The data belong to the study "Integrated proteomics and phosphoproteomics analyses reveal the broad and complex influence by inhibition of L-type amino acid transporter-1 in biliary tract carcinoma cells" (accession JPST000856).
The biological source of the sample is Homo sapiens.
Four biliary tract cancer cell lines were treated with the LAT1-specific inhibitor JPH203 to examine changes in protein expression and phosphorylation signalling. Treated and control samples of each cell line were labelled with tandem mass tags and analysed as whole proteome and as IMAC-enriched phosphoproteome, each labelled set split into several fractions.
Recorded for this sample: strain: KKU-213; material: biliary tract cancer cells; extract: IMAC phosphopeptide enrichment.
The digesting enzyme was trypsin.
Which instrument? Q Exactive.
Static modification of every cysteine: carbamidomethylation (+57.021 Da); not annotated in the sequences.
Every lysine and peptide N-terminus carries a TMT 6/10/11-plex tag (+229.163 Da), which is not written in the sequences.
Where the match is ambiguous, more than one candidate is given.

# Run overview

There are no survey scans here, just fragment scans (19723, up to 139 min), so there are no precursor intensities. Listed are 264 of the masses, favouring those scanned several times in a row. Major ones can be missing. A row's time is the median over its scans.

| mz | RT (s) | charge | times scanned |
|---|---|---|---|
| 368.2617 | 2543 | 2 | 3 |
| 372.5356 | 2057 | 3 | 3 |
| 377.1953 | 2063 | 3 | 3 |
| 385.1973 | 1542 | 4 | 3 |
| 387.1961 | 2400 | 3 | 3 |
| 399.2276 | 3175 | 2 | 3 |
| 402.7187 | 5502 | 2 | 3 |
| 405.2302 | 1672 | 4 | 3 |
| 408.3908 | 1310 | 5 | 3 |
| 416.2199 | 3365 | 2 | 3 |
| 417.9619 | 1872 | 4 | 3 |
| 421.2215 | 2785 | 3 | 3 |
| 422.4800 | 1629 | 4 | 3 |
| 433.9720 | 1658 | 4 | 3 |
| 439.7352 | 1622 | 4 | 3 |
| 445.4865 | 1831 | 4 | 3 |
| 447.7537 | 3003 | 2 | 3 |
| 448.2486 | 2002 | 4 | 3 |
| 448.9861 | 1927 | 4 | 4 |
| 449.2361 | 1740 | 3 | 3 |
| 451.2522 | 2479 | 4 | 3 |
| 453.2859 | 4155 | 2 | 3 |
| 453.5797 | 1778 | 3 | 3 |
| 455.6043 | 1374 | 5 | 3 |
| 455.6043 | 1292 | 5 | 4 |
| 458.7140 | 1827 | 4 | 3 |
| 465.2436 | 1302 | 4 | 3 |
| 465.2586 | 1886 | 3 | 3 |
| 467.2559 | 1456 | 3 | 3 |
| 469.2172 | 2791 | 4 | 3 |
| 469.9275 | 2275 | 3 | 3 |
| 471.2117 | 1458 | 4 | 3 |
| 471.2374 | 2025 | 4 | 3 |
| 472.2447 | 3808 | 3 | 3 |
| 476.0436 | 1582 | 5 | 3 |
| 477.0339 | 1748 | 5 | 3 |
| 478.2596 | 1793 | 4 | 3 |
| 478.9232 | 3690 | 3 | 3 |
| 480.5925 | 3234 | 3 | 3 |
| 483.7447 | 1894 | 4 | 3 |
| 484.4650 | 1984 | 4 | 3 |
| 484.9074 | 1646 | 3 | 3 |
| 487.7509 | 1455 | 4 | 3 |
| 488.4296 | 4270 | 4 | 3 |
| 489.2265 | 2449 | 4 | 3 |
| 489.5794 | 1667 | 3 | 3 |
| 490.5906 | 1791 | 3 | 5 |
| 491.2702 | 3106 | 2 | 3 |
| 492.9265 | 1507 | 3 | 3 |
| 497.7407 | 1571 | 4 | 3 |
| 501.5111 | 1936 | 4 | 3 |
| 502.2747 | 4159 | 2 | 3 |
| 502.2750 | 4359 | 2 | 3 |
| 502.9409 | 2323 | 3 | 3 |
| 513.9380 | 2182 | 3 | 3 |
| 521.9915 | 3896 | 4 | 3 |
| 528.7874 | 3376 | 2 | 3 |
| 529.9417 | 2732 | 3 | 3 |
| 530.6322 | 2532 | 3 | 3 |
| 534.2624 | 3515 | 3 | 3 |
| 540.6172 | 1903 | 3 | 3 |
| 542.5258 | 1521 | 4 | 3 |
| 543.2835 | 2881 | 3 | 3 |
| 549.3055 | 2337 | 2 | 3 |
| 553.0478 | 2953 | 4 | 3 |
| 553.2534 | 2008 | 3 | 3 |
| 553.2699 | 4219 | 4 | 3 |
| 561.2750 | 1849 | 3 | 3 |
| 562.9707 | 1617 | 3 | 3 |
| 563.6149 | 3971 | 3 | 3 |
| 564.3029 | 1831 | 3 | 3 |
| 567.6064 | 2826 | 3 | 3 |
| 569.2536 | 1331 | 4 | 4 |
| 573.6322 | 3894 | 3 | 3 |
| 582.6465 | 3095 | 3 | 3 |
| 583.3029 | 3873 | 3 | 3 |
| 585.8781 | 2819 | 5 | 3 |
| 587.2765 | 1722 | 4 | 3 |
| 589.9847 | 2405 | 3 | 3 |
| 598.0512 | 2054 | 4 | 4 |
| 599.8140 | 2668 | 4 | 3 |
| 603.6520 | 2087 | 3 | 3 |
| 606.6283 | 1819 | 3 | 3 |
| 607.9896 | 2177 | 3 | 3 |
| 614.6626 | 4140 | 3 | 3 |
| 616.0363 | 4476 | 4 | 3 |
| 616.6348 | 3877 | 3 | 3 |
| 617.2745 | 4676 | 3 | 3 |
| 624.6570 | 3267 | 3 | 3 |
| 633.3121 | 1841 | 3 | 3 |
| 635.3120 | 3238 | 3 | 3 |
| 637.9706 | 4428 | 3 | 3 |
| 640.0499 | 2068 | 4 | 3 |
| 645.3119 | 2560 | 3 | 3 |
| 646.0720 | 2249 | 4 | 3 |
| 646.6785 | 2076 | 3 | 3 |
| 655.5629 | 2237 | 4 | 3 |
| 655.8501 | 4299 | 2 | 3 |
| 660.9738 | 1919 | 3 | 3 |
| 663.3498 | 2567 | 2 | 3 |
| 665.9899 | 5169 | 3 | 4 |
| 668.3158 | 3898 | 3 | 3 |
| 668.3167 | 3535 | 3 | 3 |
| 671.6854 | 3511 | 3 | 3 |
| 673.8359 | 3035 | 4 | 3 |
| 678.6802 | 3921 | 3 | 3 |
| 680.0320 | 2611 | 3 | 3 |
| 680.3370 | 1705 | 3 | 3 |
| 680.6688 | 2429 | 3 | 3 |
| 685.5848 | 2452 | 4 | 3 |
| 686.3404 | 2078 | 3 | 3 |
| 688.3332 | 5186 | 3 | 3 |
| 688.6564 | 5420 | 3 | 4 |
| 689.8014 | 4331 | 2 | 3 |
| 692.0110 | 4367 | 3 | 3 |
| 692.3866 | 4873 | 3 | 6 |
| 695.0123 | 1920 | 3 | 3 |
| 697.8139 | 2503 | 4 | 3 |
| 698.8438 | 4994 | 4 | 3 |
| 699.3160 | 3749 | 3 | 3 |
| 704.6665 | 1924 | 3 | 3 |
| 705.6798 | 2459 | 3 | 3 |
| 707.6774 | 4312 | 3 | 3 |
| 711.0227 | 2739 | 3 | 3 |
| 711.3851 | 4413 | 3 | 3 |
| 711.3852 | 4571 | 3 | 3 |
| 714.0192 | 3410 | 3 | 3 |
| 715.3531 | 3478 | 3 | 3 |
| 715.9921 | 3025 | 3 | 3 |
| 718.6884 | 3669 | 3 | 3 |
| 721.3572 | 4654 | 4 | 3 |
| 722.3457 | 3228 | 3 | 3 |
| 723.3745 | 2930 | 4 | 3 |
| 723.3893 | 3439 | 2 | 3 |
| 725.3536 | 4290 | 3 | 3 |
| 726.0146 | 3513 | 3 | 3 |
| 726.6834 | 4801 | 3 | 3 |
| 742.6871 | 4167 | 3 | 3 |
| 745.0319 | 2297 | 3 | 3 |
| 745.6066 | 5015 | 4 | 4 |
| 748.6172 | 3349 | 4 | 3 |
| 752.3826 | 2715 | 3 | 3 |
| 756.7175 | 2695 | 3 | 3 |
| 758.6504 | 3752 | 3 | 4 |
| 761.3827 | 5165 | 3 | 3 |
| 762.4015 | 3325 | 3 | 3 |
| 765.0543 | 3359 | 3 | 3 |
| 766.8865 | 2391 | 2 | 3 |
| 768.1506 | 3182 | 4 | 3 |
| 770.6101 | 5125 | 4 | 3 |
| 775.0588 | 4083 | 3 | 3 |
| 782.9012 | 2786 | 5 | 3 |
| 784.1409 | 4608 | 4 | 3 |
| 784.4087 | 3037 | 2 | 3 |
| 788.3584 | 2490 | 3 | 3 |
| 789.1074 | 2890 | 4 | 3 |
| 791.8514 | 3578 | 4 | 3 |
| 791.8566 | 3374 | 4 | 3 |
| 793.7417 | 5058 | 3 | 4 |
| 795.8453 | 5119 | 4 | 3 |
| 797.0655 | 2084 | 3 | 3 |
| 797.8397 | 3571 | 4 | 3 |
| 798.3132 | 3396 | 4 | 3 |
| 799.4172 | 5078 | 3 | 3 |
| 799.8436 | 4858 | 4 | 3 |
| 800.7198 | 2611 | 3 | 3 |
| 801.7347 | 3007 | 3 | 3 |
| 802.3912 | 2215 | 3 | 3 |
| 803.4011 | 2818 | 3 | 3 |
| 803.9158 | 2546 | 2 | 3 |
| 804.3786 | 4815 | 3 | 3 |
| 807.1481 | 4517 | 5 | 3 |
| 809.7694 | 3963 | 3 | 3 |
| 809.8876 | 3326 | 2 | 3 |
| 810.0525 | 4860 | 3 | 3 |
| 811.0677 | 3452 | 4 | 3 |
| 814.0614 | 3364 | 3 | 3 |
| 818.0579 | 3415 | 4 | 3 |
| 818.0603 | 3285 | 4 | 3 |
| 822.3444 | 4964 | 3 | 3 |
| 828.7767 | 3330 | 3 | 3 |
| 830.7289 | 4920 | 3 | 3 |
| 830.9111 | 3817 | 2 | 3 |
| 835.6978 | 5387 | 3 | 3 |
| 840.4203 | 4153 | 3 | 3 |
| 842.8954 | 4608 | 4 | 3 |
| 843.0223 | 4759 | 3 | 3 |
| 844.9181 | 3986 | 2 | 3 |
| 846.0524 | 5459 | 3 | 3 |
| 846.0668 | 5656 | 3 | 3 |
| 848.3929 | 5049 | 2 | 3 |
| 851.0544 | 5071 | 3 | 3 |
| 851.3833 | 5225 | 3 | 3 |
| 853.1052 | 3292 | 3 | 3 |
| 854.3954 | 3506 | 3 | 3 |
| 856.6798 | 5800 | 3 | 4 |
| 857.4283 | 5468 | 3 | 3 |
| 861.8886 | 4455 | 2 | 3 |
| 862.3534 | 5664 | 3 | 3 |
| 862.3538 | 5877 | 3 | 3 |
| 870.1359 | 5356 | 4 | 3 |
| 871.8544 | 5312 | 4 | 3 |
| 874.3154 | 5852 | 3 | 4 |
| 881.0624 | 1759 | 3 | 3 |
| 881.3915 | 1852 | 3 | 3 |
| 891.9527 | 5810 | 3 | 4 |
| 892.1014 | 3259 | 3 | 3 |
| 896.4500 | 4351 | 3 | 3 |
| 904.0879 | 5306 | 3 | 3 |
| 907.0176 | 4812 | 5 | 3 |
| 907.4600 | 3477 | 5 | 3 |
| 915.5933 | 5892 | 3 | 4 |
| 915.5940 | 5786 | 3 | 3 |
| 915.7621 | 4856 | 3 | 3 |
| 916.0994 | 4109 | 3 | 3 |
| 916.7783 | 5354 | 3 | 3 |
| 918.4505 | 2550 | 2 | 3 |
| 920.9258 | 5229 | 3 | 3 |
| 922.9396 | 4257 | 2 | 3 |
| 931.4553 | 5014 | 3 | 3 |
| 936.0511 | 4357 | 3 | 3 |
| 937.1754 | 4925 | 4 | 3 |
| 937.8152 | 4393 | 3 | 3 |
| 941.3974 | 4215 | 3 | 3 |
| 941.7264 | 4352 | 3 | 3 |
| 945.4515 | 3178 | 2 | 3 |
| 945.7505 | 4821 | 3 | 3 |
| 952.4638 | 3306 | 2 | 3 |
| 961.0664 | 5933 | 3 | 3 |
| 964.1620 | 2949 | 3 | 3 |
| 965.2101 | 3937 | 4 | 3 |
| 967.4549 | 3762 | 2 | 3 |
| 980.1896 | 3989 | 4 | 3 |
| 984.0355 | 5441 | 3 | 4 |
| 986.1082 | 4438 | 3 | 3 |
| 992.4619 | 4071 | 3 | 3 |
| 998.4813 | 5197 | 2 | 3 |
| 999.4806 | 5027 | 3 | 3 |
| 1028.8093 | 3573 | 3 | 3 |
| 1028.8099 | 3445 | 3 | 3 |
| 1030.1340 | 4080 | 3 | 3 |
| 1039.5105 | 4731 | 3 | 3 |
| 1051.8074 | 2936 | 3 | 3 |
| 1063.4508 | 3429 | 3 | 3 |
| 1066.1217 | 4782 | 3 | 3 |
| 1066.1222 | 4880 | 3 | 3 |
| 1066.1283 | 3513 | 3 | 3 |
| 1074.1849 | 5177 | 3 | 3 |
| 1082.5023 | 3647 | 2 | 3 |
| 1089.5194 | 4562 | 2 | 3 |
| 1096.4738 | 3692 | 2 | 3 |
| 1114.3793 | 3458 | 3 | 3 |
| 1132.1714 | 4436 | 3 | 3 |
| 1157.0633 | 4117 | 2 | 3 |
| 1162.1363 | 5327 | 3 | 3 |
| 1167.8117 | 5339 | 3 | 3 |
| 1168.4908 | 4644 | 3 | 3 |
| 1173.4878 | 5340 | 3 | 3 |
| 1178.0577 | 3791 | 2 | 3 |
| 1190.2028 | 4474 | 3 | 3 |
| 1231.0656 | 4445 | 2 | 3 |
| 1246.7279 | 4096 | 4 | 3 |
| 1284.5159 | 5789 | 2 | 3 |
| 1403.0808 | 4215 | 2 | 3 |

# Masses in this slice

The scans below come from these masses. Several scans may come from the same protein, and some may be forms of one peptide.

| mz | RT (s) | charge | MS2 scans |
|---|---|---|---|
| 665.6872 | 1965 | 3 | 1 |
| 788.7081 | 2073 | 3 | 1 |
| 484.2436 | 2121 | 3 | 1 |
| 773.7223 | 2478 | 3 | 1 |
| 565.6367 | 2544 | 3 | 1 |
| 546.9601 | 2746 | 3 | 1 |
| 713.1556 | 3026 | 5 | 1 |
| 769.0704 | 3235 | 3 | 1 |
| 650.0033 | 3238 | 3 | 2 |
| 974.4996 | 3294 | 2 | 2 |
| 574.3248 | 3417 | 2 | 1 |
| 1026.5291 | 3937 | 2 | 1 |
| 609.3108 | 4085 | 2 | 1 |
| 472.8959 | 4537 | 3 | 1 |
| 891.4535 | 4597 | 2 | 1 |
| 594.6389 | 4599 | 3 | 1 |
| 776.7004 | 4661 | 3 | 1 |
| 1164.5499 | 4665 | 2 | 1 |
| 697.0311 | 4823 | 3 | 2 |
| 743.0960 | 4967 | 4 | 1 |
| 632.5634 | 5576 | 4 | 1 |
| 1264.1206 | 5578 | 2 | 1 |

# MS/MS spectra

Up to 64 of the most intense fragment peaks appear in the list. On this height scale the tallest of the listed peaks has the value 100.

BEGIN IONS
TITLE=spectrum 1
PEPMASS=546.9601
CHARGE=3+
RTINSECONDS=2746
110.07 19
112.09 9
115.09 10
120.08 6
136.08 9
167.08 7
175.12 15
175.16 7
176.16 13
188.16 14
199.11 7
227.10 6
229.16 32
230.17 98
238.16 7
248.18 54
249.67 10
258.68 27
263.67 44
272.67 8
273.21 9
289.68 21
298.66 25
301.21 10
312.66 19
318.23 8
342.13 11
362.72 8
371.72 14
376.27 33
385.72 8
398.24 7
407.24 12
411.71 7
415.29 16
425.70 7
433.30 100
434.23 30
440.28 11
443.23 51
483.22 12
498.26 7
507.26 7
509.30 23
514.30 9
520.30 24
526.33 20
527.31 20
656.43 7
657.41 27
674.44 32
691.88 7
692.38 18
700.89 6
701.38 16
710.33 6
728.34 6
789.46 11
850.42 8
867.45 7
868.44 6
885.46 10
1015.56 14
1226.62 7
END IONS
Annotation: 112.09 [R-NH3 immonium], 229.16 [b2++], 230.17 [whole tag], 263.67 [b3-H3PO4++], 273.21 [a1], 301.21 [b1], 312.66 [b3++], 342.13 [int. PED], 376.27 [y1], 415.29 [y2-H2O], 425.70 [b5++], 433.30 [y2], 434.23 [b6-H3PO4++], 440.28 [b2-NH3], 483.22 [b6++], 498.26 [b7-H3PO4++], 514.30 [precursor-H3PO4+++], 526.33 [b3-H3PO4], 656.43 [y4-H2O], 657.41 [y4-NH3], 674.44 [y4], 789.46 [y5], 867.45 [b6-H3PO4], 1015.56 [y7]
Peptide call: ARS(+79.97)PEDQLGK
Assignment confidence: very strong
Protein: Protein TASOR (TASOR, Q9UK61)

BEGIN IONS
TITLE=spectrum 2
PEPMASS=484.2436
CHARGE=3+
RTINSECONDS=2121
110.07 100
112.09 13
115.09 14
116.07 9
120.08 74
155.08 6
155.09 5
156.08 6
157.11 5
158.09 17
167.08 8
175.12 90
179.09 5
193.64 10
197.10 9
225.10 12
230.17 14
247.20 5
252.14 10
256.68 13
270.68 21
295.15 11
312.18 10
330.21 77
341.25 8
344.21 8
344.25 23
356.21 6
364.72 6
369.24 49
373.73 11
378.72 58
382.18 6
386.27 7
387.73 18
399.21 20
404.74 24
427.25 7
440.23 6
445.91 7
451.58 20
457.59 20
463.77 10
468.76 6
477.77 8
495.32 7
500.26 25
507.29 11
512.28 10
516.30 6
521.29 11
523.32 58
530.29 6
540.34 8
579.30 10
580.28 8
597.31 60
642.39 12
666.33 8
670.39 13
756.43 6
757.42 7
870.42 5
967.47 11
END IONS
Annotation: 110.07 [H immonium], 112.09 [R-NH3 immonium], 120.08 [F immonium], 155.08 [int. PG], 157.11 [y1-H2O], 158.09 [y1-NH3], 175.12 [y1], 193.64 [b1++], 197.10 [int. SH-CO], 225.10 [int. SH], 230.17 [whole tag], 270.68 [b3++], 295.15 [y2-NH3], 312.18 [y2], 344.21 [b4++], 378.72 [b5-H3PO4++], 382.18 [y3-NH3], 386.27 [b1], 399.21 [y3], 427.25 [b6-H3PO4++], 451.58 [precursor-H3PO4+++], 477.77 [b7-H3PO4++], 500.26 [y4], 521.29 [b8-H3PO4++], 523.32 [b3-NH3], 540.34 [b3], 579.30 [y5-H2O], 580.28 [y5-NH3], 597.31 [y5], 666.33 [y6-H3PO4], 670.39 [b4-NH3], 756.43 [b5-H3PO4], 870.42 [y8-H3PO4], 967.47 [y9-H3PO4]
Peptide call: RPGFS(+79.97)PTSHR
Assignment confidence: very strong
Protein: General transcription factor 3C polypeptide 2 (GTF3C2, Q8WUA4)

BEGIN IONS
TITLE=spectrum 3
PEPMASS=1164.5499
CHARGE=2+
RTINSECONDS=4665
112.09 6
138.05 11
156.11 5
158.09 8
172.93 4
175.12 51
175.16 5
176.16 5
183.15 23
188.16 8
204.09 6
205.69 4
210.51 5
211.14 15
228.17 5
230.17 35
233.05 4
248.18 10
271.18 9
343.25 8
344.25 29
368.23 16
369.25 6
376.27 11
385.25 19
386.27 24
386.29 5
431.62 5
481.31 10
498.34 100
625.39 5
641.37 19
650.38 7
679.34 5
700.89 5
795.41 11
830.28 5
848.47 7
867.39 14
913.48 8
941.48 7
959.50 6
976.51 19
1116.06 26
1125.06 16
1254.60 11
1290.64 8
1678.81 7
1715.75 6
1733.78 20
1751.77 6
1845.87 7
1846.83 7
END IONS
Annotation: 112.09 [R-NH3 immonium], 158.09 [y1-NH3], 175.12 [y1], 183.15 [int. LP-CO], 211.14 [int. LP], 230.17 [whole tag], 271.18 [y2-NH3], 368.23 [y3-NH3], 385.25 [y3], 386.27 [b1], 481.31 [y4-NH3], 498.34 [y4], 641.37 [b3-H2O], 941.48 [b6-H2O], 959.50 [b6], 976.51 [y8], 1254.60 [b9-H3PO4], 1715.75 [b12], 1845.87 [b14-H3PO4]
Peptide call: RWSGNEPT(+79.97)DEFSDLPLR
Assignment confidence: weak
Lower-ranked matches: RWS(+79.97)GNEPTDEFSDLPLR - weak
These differ only in where the modification sits.
Protein: DISP complex protein LRCH3 (LRCH3, Q96II8)

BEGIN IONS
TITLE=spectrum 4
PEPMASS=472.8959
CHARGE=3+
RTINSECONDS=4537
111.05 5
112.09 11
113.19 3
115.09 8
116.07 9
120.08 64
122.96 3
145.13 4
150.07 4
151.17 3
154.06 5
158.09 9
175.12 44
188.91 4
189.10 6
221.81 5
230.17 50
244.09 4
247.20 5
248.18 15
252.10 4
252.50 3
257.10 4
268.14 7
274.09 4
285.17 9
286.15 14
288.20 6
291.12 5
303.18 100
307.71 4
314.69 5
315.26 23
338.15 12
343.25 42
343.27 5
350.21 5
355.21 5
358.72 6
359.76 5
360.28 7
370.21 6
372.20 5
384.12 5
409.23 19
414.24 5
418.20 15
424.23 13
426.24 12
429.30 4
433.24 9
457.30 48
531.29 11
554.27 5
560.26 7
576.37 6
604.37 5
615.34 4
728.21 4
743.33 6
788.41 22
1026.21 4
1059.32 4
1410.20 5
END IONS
Annotation: 112.09 [R-NH3 immonium], 120.08 [F immonium], 158.09 [y1-NH3], 175.12 [y1], 230.17 [whole tag], 244.09 [int. DQ], 285.17 [y2-H2O], 286.15 [y2-NH3], 303.18 [y2], 315.26 [a1], 343.25 [b1], 418.20 [y3], 429.30 [a2], 457.30 [b2], 531.29 [y4], 576.37 [a3], 604.37 [b3], 788.41 [b5-H3PO4]
Peptide call: INFS(+79.97)DLDQR
Assignment confidence: very strong
Protein: Pericentriolar material 1 protein (PCM1, Q15154)

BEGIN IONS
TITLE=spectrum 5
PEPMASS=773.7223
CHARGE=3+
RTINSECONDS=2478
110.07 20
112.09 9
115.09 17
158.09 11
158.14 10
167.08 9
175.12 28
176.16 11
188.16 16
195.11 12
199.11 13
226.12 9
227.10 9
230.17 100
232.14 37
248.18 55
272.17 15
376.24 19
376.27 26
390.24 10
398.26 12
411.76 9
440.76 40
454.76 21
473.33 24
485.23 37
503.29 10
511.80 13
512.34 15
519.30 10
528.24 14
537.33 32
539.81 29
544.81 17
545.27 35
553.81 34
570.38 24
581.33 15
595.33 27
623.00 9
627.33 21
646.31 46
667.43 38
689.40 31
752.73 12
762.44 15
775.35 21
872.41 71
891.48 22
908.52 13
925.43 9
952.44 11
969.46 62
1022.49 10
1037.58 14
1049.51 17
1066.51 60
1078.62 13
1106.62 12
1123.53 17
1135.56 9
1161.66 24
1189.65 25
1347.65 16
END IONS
Annotation: 112.09 [R-NH3 immonium], 158.09 [y1-NH3], 175.12 [y1], 195.11 [int. PP], 199.11 [int. PT], 226.12 [int. PQ], 227.10 [int. EP], 230.17 [whole tag], 232.14 [y2], 390.24 [b5++], 398.26 [b2], 454.76 [b6++], 485.23 [y9++], 503.29 [b7++], 528.24 [y5-NH3], 537.33 [b3-NH3], 544.81 [b8-H2O++], 545.27 [y5], 553.81 [b8++], 627.33 [b9++], 646.31 [y6], 762.44 [b5-NH3], 775.35 [y7], 872.41 [y8], 891.48 [b6-NH3], 908.52 [b6], 952.44 [y9-NH3], 969.46 [y9], 1066.51 [y10], 1078.62 [a8], 1106.62 [b8], 1189.65 [b9-CH4SO], 1347.65 [y13-CH4SO]
Peptide call: PARPQEPTM(+15.99)PPPETPSEGR
Assignment confidence: very strong
Protein: Protein PML (PML, P29590)

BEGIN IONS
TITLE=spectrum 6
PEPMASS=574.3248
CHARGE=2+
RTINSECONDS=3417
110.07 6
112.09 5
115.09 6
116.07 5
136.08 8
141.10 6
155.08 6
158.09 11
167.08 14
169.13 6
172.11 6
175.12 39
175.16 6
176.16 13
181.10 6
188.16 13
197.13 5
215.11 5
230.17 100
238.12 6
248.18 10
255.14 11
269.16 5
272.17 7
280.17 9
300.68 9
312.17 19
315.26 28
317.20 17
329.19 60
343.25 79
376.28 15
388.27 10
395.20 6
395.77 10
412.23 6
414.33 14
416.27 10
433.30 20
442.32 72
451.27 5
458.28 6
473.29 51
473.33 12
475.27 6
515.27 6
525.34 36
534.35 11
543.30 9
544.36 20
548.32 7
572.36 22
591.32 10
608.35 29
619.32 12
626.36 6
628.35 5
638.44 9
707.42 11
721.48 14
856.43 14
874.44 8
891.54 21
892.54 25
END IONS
Annotation: 112.09 [R-NH3 immonium], 155.08 [int. PG], 158.09 [y1-NH3], 169.13 [int. VP-CO], 175.12 [y1], 197.13 [int. VP], 215.11 [y2-NH3], 230.17 [whole tag], 312.17 [y3-NH3], 315.26 [a1], 329.19 [y3], 343.25 [b1], 412.23 [y4-H3PO4], 414.33 [a2], 442.32 [b2], 525.34 [precursor-H3PO4++], 608.35 [y6-H3PO4], 638.44 [b4], 707.42 [y7-H3PO4], 721.48 [b5-H3PO4]
Peptide call: LVPVT(+79.97)PGR
Assignment confidence: very strong
Protein: Polyribonucleotide 5'-hydroxyl-kinase Clp1 (CLP1, Q92989)

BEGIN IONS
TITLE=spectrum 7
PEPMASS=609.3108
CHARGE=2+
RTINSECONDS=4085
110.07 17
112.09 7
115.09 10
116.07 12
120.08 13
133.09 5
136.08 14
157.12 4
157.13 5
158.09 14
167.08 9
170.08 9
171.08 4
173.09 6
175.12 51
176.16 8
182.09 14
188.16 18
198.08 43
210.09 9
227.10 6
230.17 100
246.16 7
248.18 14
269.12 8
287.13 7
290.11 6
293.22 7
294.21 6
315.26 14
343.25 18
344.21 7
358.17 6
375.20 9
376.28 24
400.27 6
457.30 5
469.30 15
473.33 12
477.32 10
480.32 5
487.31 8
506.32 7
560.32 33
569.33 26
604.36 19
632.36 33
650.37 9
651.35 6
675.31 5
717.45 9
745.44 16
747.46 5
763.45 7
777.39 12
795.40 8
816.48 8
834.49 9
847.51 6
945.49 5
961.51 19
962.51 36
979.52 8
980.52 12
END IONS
Annotation: 112.09 [R-NH3 immonium], 136.08 [Y immonium], 158.09 [y1-NH3], 175.12 [y1], 230.17 [whole tag], 287.13 [y2-NH3], 315.26 [a1], 343.25 [b1], 358.17 [y3-NH3], 375.20 [y3], 400.27 [b2], 469.30 [b3-H3PO4], 560.32 [precursor-H3PO4++], 632.36 [b4-H3PO4], 651.35 [y5], 745.44 [b5-H3PO4], 777.39 [y7-H3PO4], 816.48 [b6-H3PO4]
Peptide call: IGS(+79.97)YLAER
Assignment confidence: very strong
Protein: Protein EFR3 homolog A (EFR3A, Q14156)

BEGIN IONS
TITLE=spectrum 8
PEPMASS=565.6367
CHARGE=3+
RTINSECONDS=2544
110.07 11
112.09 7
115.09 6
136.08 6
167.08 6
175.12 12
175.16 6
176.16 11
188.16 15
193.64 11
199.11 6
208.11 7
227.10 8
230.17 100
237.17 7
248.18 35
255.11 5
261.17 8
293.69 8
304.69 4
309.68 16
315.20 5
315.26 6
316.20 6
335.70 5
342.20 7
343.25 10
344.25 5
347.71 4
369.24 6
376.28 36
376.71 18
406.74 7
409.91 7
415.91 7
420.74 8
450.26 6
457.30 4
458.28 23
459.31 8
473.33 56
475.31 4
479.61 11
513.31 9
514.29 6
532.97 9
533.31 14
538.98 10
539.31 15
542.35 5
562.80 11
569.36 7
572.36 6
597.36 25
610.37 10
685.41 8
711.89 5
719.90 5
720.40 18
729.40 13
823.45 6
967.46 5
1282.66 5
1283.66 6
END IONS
Annotation: 112.09 [R-NH3 immonium], 230.17 [whole tag], 237.17 [y2++], 315.26 [a1], 343.25 [b1], 347.71 [b4-NH3++], 376.28 [y1], 420.74 [b5++], 458.28 [b2], 473.33 [y2], 532.97 [precursor-H3PO4+++], 533.31 [precursor-H3PO4+++ isotope], 542.35 [y3-H3PO4], 562.80 [b8-H3PO4++], 597.36 [b3-NH3], 823.45 [b5-NH3]
Peptide call: LDRPESQS(+79.97)PK
Assignment confidence: strong
Protein: General transcription factor 3C polypeptide 2 (GTF3C2, Q8WUA4)

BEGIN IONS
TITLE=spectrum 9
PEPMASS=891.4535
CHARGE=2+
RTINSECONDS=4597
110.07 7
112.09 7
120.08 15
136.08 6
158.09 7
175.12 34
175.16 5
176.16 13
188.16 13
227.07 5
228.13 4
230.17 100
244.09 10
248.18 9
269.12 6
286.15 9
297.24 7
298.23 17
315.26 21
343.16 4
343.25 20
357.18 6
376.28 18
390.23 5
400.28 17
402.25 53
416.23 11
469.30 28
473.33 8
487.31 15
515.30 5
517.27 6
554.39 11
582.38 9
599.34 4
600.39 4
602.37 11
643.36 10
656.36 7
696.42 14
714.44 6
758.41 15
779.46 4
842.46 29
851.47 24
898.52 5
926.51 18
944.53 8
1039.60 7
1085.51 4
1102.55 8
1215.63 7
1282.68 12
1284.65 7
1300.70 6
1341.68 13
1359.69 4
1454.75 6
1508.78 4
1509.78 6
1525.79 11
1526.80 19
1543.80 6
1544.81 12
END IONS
Annotation: 112.09 [R-NH3 immonium], 158.09 [y1-NH3], 175.12 [y1], 228.13 [int. IN], 230.17 [whole tag], 244.09 [int. QD], 286.15 [y2-NH3], 315.26 [a1], 343.16 [int. QDV], 343.25 [b1], 357.18 [int. LQD], 400.28 [b2], 402.25 [y3], 469.30 [b3-H3PO4], 517.27 [y4], 582.38 [b4-H3PO4], 696.42 [b5-H3PO4], 758.41 [y6], 842.46 [precursor-H3PO4++], 926.51 [b7-H3PO4], 1039.60 [b8-H3PO4], 1085.51 [y9-NH3], 1102.55 [y9], 1215.63 [y10], 1282.68 [b10-H3PO4], 1284.65 [y11-H3PO4], 1341.68 [y12-H3PO4]
Peptide call: LGS(+79.97)INTELQDVQR
Assignment confidence: very strong
Protein: Vesicle-trafficking protein SEC22b (SEC22B, O75396)

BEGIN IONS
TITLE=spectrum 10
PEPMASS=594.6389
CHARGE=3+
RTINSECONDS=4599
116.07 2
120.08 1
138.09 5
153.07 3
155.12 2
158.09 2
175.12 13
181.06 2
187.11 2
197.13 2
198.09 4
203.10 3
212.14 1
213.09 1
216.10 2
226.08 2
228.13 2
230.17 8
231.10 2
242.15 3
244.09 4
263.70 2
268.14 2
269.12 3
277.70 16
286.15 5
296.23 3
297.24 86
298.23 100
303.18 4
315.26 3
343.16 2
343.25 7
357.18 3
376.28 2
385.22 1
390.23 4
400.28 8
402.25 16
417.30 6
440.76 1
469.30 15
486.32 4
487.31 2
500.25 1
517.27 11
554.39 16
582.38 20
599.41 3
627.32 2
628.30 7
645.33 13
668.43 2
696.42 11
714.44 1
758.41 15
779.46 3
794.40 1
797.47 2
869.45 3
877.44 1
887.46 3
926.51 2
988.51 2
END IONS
Same neutral mass as scan 9, in a different charge state and at about the same time. Recurring here: that scan's b1, b2, y1, y3, y4 and y6.
Annotation: 158.09 [y1-NH3], 175.12 [y1], 230.17 [whole tag], 286.15 [y2-NH3], 303.18 [y2], 315.26 [a1], 343.16 [int. QDV], 343.25 [b1], 357.18 [int. LQD], 385.22 [y3-NH3], 400.28 [b2], 402.25 [y3], 469.30 [b3-H3PO4], 500.25 [y4-NH3], 517.27 [y4], 582.38 [b4-H3PO4], 627.32 [y5-H2O], 628.30 [y5-NH3], 645.33 [y5], 696.42 [b5-H3PO4], 758.41 [y6], 794.40 [b5], 797.47 [b6-H3PO4], 869.45 [y7-H2O], 877.44 [b6-H2O], 887.46 [y7], 926.51 [b7-H3PO4], 988.51 [y8]
Peptide call: LGS(+79.97)INTELQDVQR
Assignment confidence: very strong
Protein: Vesicle-trafficking protein SEC22b (SEC22B, O75396)

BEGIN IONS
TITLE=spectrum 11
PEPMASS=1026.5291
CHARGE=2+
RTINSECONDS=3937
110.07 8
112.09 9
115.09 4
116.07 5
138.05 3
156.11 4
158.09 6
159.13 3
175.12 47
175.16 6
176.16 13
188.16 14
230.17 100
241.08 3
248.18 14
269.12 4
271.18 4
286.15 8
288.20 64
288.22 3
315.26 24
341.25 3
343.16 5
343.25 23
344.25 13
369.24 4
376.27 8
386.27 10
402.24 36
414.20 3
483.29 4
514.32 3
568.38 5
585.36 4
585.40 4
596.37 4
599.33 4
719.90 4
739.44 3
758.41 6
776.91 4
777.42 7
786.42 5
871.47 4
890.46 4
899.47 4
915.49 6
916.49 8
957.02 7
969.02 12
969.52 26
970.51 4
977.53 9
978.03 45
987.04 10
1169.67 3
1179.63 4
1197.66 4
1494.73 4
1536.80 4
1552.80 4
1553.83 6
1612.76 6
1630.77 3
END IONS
Against scan 10, this peptide measures about 270.15 Da heavier. Recurring here: that scan's y1, y3 and y6.
Annotation: 112.09 [R-NH3 immonium], 158.09 [y1-NH3], 175.12 [y1], 230.17 [whole tag], 286.15 [y2-NH3], 343.16 [int. QDV], 386.27 [b1], 402.24 [y3], 483.29 [b2-NH3], 585.40 [a3], 596.37 [b3-NH3], 739.44 [b5-H2O], 758.41 [y6], 776.91 [b12-H3PO4++], 970.51 [y8-H3PO4], 977.53 [precursor-H3PO4++], 1552.80 [b12-H3PO4]
Peptide call: RNLGSINT(+79.97)ELQDVQR
Assignment confidence: weak
Lower-ranked matches: RNLGS(+79.97)INTELQDVQR - very weak
These differ only in where the modification sits.
Protein: Vesicle-trafficking protein SEC22b (SEC22B, O75396)

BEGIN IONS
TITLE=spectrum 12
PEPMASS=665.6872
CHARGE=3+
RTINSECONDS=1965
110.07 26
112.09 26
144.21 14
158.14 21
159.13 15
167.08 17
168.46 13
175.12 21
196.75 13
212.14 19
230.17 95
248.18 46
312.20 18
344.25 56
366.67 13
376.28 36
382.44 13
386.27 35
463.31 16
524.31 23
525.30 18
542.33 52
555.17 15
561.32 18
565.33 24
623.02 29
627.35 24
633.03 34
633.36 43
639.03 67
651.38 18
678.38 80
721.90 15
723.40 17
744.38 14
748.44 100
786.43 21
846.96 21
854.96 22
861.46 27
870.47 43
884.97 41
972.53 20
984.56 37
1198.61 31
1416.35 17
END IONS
Annotation: 112.09 [R-NH3 immonium], 230.17 [whole tag], 376.28 [y1], 386.27 [b1], 463.31 [y2], 542.33 [b3-H3PO4], 565.33 [y8++], 633.03 [precursor-H3PO4+++], 633.36 [precursor-H3PO4+++ isotope], 651.38 [y4], 678.38 [y10++], 748.44 [y5], 984.56 [y7-NH3]
Peptide call: RSS(+79.97)PEQPRPSTSK
Assignment confidence: strong
Lower-ranked matches: RS(+79.97)SPEQPRPSTSK - very weak
These differ only in where the modification sits.
Protein: Protein PML (PML, P29590)

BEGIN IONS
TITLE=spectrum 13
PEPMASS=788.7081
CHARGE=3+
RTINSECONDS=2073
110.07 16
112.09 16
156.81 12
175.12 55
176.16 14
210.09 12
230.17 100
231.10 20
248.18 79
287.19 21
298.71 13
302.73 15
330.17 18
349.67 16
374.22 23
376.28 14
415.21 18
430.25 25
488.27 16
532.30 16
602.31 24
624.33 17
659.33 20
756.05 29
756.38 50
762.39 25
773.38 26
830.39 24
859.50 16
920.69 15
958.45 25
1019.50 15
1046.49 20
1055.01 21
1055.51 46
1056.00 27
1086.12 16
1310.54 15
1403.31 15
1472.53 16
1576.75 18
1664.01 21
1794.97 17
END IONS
Annotation: 112.09 [R-NH3 immonium], 175.12 [y1], 230.17 [whole tag], 287.19 [b1], 374.22 [b2], 488.27 [b4], 532.30 [y7-H3PO4++], 602.31 [b6], 659.33 [b7], 756.05 [precursor-H3PO4+++], 756.38 [precursor-H3PO4+++ isotope], 773.38 [b9], 830.39 [b10], 958.45 [b11]
Peptide call: GSGGGGGGGGQGSTNYGKS(+79.97)QR
Assignment confidence: very weak
Lower-ranked matches: GSGGGGGGGGQGSTNY(+79.97)GKSQR - very weak; GSGGGGGGGGQGS(+79.97)TNYGKSQR - very weak; GSGGGGGGGGQGST(+79.97)NYGKSQR - very weak
These differ only in where the modification sits.
Protein: Isoform 3 of Heterogeneous nuclear ribonucleoprotein A/B (HNRNPAB, Q99729-3)

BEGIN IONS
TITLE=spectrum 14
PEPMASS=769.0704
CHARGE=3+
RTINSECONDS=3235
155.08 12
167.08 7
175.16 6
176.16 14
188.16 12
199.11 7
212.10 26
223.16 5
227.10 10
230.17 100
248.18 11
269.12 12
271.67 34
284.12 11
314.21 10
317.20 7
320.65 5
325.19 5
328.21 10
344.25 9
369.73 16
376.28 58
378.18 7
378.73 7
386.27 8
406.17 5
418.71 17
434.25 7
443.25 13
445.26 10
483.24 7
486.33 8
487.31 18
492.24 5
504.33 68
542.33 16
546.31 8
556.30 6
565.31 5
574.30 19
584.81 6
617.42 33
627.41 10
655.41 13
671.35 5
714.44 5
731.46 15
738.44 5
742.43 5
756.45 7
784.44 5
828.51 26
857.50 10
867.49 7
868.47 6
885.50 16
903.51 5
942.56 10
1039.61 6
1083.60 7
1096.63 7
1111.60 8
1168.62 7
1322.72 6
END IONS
Annotation: 155.08 [int. GP], 199.11 [int. EP-CO], 212.10 [int. PN], 227.10 [int. EP], 230.17 [whole tag], 269.12 [int. GPN], 271.67 [b3-H3PO4++], 284.12 [int. PEG], 320.65 [b3++], 325.19 [int. PNI], 328.21 [b4-H3PO4++], 376.28 [y1], 378.73 [b5-H3PO4++], 386.27 [b1], 418.71 [b5-H2O++], 443.25 [b6-H3PO4++], 483.24 [b6-H2O++], 486.33 [y2-H2O], 487.31 [y2-NH3], 492.24 [b6++], 504.33 [y2], 542.33 [b3-H3PO4], 556.30 [b8-H3PO4++], 584.81 [b9-H3PO4++], 617.42 [y3], 655.41 [b4-H3PO4], 714.44 [y4-NH3], 731.46 [y4], 756.45 [b5-H3PO4], 828.51 [y5], 885.50 [b6-H3PO4], 942.56 [y7], 1039.61 [y8], 1096.63 [y9], 1111.60 [b8-H3PO4], 1168.62 [b9-H3PO4], 1322.72 [y11]
Peptide call: RSS(+79.97)ITEPEGPGGPNIQK
Assignment confidence: weak
Lower-ranked matches: RS(+79.97)SITEPEGPGGPNIQK - very weak
These differ only in where the modification sits.
Protein: Apoptosis-stimulating of p53 protein 1 (PPP1R13B, Q96KQ4)

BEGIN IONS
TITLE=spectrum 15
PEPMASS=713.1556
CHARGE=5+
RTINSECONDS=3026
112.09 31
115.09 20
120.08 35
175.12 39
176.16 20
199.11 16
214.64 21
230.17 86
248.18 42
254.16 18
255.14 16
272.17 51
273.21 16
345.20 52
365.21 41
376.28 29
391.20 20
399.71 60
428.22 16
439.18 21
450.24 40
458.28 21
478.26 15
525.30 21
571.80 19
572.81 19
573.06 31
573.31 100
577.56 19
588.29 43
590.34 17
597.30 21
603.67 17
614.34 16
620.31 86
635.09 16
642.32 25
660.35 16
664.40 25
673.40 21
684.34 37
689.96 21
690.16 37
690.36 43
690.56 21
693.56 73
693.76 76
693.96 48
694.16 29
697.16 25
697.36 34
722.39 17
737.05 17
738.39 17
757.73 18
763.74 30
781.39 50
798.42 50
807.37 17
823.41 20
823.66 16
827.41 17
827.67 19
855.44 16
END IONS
Annotation: 112.09 [R-NH3 immonium], 120.08 [F immonium], 175.12 [y1], 199.11 [int. TP], 214.64 [y3++], 230.17 [whole tag], 254.16 [y2-H2O], 255.14 [y2-NH3], 272.17 [y2], 345.20 [b1], 365.21 [b4++], 391.20 [y7-NH3++], 399.71 [y7++], 439.18 [int. PPED], 450.24 [y8++], 458.28 [b2], 478.26 [b6++], 573.31 [b3], 588.29 [y10++], 597.30 [y5-NH3], 614.34 [y5], 620.31 [b9-H3PO4++], 684.34 [y6-NH3], 781.39 [y7-NH3], 798.42 [y7]
Peptide call: DLDRPESQS(+79.97)PKRPPEDFETPSGERPR selected as M+1
Assignment confidence: moderate
Lower-ranked matches: DLDRPES(+79.97)QSPKRPPEDFETPSGERPR selected as M+1 - very weak
These differ only in where the modification sits.
Protein: General transcription factor 3C polypeptide 2 (GTF3C2, Q8WUA4)

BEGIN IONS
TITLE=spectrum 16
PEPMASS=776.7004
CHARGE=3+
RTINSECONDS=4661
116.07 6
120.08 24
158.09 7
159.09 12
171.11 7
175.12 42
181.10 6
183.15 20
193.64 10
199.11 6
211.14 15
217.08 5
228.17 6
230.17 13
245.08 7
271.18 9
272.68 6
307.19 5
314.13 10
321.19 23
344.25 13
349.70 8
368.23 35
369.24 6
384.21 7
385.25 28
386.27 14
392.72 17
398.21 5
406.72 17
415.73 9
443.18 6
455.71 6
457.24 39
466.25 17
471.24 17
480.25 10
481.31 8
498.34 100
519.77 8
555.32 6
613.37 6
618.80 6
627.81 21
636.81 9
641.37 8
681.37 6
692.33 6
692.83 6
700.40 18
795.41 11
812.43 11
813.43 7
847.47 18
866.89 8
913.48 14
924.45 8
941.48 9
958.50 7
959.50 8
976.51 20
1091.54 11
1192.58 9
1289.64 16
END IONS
Annotation: 120.08 [F immonium], 158.09 [y1-NH3], 159.09 [W immonium], 171.11 [int. PT-CO], 175.12 [y1], 181.10 [int. PT-H2O], 183.15 [int. LP-CO], 193.64 [b1++], 199.11 [int. PT], 211.14 [int. LP], 217.08 [int. TD], 230.17 [whole tag], 245.08 [int. DE], 271.18 [y2-NH3], 314.13 [int. PTD], 321.19 [b3-H3PO4++], 349.70 [b4-H3PO4++], 368.23 [y3-NH3], 385.25 [y3], 386.27 [b1], 406.72 [b5-H3PO4++], 415.73 [y7-NH3++], 443.18 [int. EPTD], 455.71 [b5++], 471.24 [b6-H3PO4++], 480.25 [y8-NH3++], 481.31 [y4-NH3], 498.34 [y4], 519.77 [b7-H3PO4++], 555.32 [b2-NH3], 613.37 [y5], 627.81 [b9-H3PO4++], 636.81 [y11-NH3++], 641.37 [b3-H3PO4], 692.33 [b10-H3PO4++], 692.83 [b10-H3PO4++ isotope], 700.40 [y6], 812.43 [b5-H3PO4], 847.47 [y7], 866.89 [b13-H3PO4++], 941.48 [b6-H3PO4], 958.50 [y8-H2O], 976.51 [y8], 1091.54 [y9], 1192.58 [y10], 1289.64 [y11]
Peptide call: RWS(+79.97)GNEPTDEFSDLPLR
Assignment confidence: very strong
Protein: DISP complex protein LRCH3 (LRCH3, Q96II8)

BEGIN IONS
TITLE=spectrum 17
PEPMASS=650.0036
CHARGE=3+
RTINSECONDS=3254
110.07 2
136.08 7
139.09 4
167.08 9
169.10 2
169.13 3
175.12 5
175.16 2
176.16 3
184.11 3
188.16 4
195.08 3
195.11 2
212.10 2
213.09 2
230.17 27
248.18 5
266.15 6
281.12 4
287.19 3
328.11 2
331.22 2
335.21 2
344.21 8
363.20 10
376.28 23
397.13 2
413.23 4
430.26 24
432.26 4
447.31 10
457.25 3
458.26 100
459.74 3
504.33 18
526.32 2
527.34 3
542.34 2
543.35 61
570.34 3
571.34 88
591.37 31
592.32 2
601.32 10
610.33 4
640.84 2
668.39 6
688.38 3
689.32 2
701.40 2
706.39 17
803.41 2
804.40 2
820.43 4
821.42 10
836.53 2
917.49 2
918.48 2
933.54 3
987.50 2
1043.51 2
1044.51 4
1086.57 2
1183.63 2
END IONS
Annotation: 184.11 [int. PN-CO], 195.11 [int. PP], 212.10 [int. PN], 230.17 [whole tag], 287.19 [b1], 344.21 [b2], 376.28 [y1], 430.26 [a3], 447.31 [y2], 458.26 [b3], 504.33 [y3], 543.35 [a4], 571.34 [b4], 591.37 [y4], 668.39 [b5], 688.38 [y5-H2O], 706.39 [y5], 803.41 [y6-NH3], 820.43 [y6], 917.49 [y7], 933.54 [b8-H3PO4]
Peptide call: GGNLPPVS(+79.97)PNDSGAK
Assignment confidence: very strong
Protein: Protein TASOR (TASOR, Q9UK61)

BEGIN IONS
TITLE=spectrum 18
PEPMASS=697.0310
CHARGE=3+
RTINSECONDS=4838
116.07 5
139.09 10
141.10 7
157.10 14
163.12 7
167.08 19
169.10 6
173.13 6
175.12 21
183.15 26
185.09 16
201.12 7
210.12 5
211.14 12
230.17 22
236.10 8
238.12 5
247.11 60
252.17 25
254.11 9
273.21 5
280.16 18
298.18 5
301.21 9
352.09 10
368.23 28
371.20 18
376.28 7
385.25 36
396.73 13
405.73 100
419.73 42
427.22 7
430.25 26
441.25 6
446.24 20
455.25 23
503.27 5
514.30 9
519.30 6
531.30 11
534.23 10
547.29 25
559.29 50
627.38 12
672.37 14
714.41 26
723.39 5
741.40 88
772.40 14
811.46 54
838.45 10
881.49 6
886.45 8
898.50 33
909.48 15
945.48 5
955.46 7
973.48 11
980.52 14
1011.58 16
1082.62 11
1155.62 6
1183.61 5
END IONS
Annotation: 141.10 [int. PA-CO], 157.10 [int. SP-CO], 167.08 [int. SP-H2O], 169.10 [int. PA], 173.13 [int. LS-CO], 175.12 [y1], 183.15 [int. PI-CO], 185.09 [int. SP], 201.12 [int. LS], 211.14 [int. PI], 230.17 [whole tag], 273.21 [a1], 280.16 [int. LSP-H2O], 298.18 [int. LSP], 301.21 [b1], 368.23 [y3-NH3], 385.25 [y3], 427.22 [int. PSLE], 430.25 [b2], 514.30 [y4], 531.30 [a3], 559.29 [b3], 627.38 [y5], 672.37 [b4], 714.41 [y6], 741.40 [b5-H3PO4], 811.46 [y7], 838.45 [b6-H3PO4], 898.50 [y8], 909.48 [b7-H3PO4], 980.52 [b8-H3PO4], 1011.58 [y9], 1082.62 [y10]
Peptide call: AEELS(+79.97)PAALSPSLEPIR
Assignment confidence: very strong
Protein: Rho guanine nucleotide exchange factor 5 (ARHGEF5, Q12774)

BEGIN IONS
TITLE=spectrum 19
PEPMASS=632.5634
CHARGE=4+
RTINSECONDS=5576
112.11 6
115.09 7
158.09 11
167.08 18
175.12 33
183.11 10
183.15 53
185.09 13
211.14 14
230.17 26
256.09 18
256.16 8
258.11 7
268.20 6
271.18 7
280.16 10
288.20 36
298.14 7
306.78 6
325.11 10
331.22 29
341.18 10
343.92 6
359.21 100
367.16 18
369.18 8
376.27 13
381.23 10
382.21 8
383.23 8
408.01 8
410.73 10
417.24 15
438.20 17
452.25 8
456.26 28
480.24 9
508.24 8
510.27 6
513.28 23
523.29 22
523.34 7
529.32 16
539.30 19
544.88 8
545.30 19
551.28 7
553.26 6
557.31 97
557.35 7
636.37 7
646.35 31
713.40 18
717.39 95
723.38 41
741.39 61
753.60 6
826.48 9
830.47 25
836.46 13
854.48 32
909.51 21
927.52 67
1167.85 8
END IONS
Annotation: 158.09 [y1-NH3], 167.08 [int. PS-H2O], 175.12 [y1], 183.15 [int. LP-CO], 185.09 [int. PS], 211.14 [int. LP], 230.17 [whole tag], 258.11 [int. QE], 271.18 [y2-NH3], 288.20 [y2], 331.22 [a1], 359.21 [b1], 383.23 [int. PIAT], 417.24 [y3], 456.26 [b2], 529.32 [a3], 539.30 [b3-H2O], 545.30 [y4], 557.31 [b3], 646.35 [y5], 713.40 [a5], 717.39 [y6], 723.38 [b5-H2O], 741.39 [b5], 826.48 [a6], 830.47 [y7], 836.46 [b6-H2O], 854.48 [b6], 909.51 [y8-H2O], 927.52 [y8]
Peptide call: EPTPSIAS(+79.97)DIS(+79.97)LPIATQELR
Assignment confidence: very strong
Protein: Extended synaptotagmin-2 (ESYT2, A0FGR8)

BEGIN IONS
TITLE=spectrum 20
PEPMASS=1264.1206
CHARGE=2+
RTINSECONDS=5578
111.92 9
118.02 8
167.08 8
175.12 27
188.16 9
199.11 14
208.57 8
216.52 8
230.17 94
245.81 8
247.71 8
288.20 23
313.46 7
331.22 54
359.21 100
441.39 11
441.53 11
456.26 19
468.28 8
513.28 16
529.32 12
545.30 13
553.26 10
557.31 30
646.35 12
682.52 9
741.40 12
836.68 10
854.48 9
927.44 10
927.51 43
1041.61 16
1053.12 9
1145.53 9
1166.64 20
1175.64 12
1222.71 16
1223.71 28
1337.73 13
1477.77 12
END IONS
The same neutral mass as scan 19, in a different charge state and at about the same time. Recurring here: scan 19's b3, b5, b6, y1, y2, y4, y5 and y8.
Annotation: 175.12 [y1], 199.11 [int. PT], 230.17 [whole tag], 288.20 [y2], 331.22 [a1], 359.21 [b1], 456.26 [b2], 529.32 [a3], 545.30 [y4], 557.31 [b3], 646.35 [y5], 741.40 [b5], 854.48 [b6], 927.51 [y8], 1222.71 [y11-H3PO4], 1337.73 [y12-H3PO4]
Peptide call: EPTPSIAS(+79.97)DIS(+79.97)LPIATQELR
Assignment confidence: very strong
Protein: Extended synaptotagmin-2 (ESYT2, A0FGR8)

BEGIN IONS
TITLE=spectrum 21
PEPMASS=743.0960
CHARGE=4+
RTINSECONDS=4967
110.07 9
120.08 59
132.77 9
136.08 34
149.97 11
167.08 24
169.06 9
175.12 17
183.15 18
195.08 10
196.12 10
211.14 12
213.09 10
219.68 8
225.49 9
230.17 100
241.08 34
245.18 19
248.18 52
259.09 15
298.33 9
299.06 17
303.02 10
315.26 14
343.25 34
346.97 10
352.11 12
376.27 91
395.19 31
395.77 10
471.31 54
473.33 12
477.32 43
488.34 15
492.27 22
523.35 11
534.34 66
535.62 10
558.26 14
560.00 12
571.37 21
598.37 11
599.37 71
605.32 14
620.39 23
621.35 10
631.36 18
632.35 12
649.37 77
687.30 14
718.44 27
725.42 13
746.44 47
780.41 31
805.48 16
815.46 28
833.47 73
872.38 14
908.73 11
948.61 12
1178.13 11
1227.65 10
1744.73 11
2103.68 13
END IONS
Annotation: 120.08 [F immonium], 136.08 [Y immonium], 183.15 [int. PL-CO], 211.14 [int. PL], 230.17 [whole tag], 241.08 [int. EE-H2O], 259.09 [int. EE], 315.26 [a1], 343.25 [b1], 376.27 [y1], 471.31 [b2], 477.32 [y2], 534.34 [y3], 571.37 [a3], 599.37 [b3], 631.36 [y4-H2O], 632.35 [y4-NH3], 649.37 [y4], 718.44 [a4], 746.44 [b4], 780.41 [y5], 805.48 [a5], 815.46 [b5-H2O], 833.47 [b5], 1227.65 [b9-H3PO4]
Peptide call: LQQFSPLS(+79.97)DYEGQEEEMN(+0.98)GTK
Assignment confidence: strong
Protein: Protein TASOR (TASOR, Q9UK61)

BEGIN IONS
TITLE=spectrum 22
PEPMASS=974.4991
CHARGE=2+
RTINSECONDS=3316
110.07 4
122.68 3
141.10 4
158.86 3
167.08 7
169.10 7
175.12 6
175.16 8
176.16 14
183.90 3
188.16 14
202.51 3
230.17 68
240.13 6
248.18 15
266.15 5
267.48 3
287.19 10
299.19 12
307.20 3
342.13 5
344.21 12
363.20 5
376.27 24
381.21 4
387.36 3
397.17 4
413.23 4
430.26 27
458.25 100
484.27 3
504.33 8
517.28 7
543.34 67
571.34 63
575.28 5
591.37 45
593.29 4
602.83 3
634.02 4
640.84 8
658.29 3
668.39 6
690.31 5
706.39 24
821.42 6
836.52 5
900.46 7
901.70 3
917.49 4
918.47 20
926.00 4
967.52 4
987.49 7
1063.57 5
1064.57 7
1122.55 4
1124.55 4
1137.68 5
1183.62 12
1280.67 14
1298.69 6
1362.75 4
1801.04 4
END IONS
Same neutral mass as scan 17, at another charge. The peaks in common include that scan's b3, b4, b5, y1, y3, y4, y5 and y7.
Annotation: 230.17 [whole tag], 287.19 [b1], 344.21 [b2], 376.27 [y1], 430.26 [a3], 458.25 [b3], 504.33 [y3], 543.34 [a4], 571.34 [b4], 591.37 [y4], 668.39 [b5], 706.39 [y5], 900.46 [y7-NH3], 917.49 [y7]
Peptide call: GGNLPPVS(+79.97)PNDSGAK
Assignment confidence: very strong
Protein: Protein TASOR (TASOR, Q9UK61)

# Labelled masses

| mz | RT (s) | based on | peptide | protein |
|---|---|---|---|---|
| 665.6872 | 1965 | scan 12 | RSS(+79.97)PEQPRPSTSK (site uncertain) | PML |
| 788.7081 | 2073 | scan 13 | GSGGGGGGGGQGSTNYGKS(+79.97)QR (site uncertain) | HNRNPAB |
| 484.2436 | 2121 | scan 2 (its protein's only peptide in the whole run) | RPGFS(+79.97)PTSHR | GTF3C2 (rests on one peptide) |
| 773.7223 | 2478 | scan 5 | PARPQEPTM(+15.99)PPPETPSEGR | PML |
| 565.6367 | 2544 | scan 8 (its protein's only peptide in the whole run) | LDRPESQS(+79.97)PK | GTF3C2 (rests on one peptide) |
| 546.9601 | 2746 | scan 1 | ARS(+79.97)PEDQLGK | TASOR |
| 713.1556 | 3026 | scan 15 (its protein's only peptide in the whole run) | DLDRPESQS(+79.97)PKRPPEDFETPSGERPR selected as M+1 (site uncertain) | GTF3C2 (rests on one peptide) |
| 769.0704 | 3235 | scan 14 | RSS(+79.97)ITEPEGPGGPNIQK (site uncertain) | PPP1R13B |
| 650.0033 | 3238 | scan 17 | GGNLPPVS(+79.97)PNDSGAK | TASOR |
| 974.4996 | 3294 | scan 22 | GGNLPPVS(+79.97)PNDSGAK | TASOR |
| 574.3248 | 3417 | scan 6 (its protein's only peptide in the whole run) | LVPVT(+79.97)PGR | CLP1 (rests on one peptide) |
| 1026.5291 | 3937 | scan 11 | RNLGSINT(+79.97)ELQDVQR (site uncertain) | SEC22B |
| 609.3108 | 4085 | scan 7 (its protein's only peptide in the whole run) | IGS(+79.97)YLAER | EFR3A (rests on one peptide) |
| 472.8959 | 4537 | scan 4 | INFS(+79.97)DLDQR | PCM1 |
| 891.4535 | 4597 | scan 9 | LGS(+79.97)INTELQDVQR | SEC22B |
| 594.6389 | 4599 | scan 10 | LGS(+79.97)INTELQDVQR | SEC22B |
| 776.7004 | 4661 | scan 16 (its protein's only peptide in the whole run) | RWS(+79.97)GNEPTDEFSDLPLR | LRCH3 (rests on one peptide) |
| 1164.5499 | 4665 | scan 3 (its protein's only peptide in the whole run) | RWSGNEPT(+79.97)DEFSDLPLR (site uncertain) | LRCH3 (rests on one peptide) |
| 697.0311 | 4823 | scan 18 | AEELS(+79.97)PAALSPSLEPIR | ARHGEF5 |
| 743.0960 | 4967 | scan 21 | LQQFSPLS(+79.97)DYEGQEEEMN(+0.98)GTK | TASOR |
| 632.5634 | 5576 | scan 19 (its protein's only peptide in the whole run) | EPTPSIAS(+79.97)DIS(+79.97)LPIATQELR | ESYT2 (rests on one peptide) |
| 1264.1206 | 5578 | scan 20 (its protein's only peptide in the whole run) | EPTPSIAS(+79.97)DIS(+79.97)LPIATQELR | ESYT2 (rests on one peptide) |

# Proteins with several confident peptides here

- Scans 1, 17, 21 and 22: 3 peptides of Protein TASOR (TASOR, Q9UK61). These scans cover residues 629-649, 925-934 and 1096-1110 of its 1670 residues.
- Scans 2, 8 and 15: 3 peptides of General transcription factor 3C polypeptide 2 (GTF3C2, Q8WUA4). These scans cover residues 159-184 and 897-906 of its 911 residues.
- Scans 5 and 12: 2 peptides of Protein PML (PML, P29590). These scans cover residues 15-33 and 503-515 of its 882 residues.
- Scans 9, 10 and 11: 2 peptides of Vesicle-trafficking protein SEC22b (SEC22B, O75396). These scans cover residues 133-147 of its 215 residues.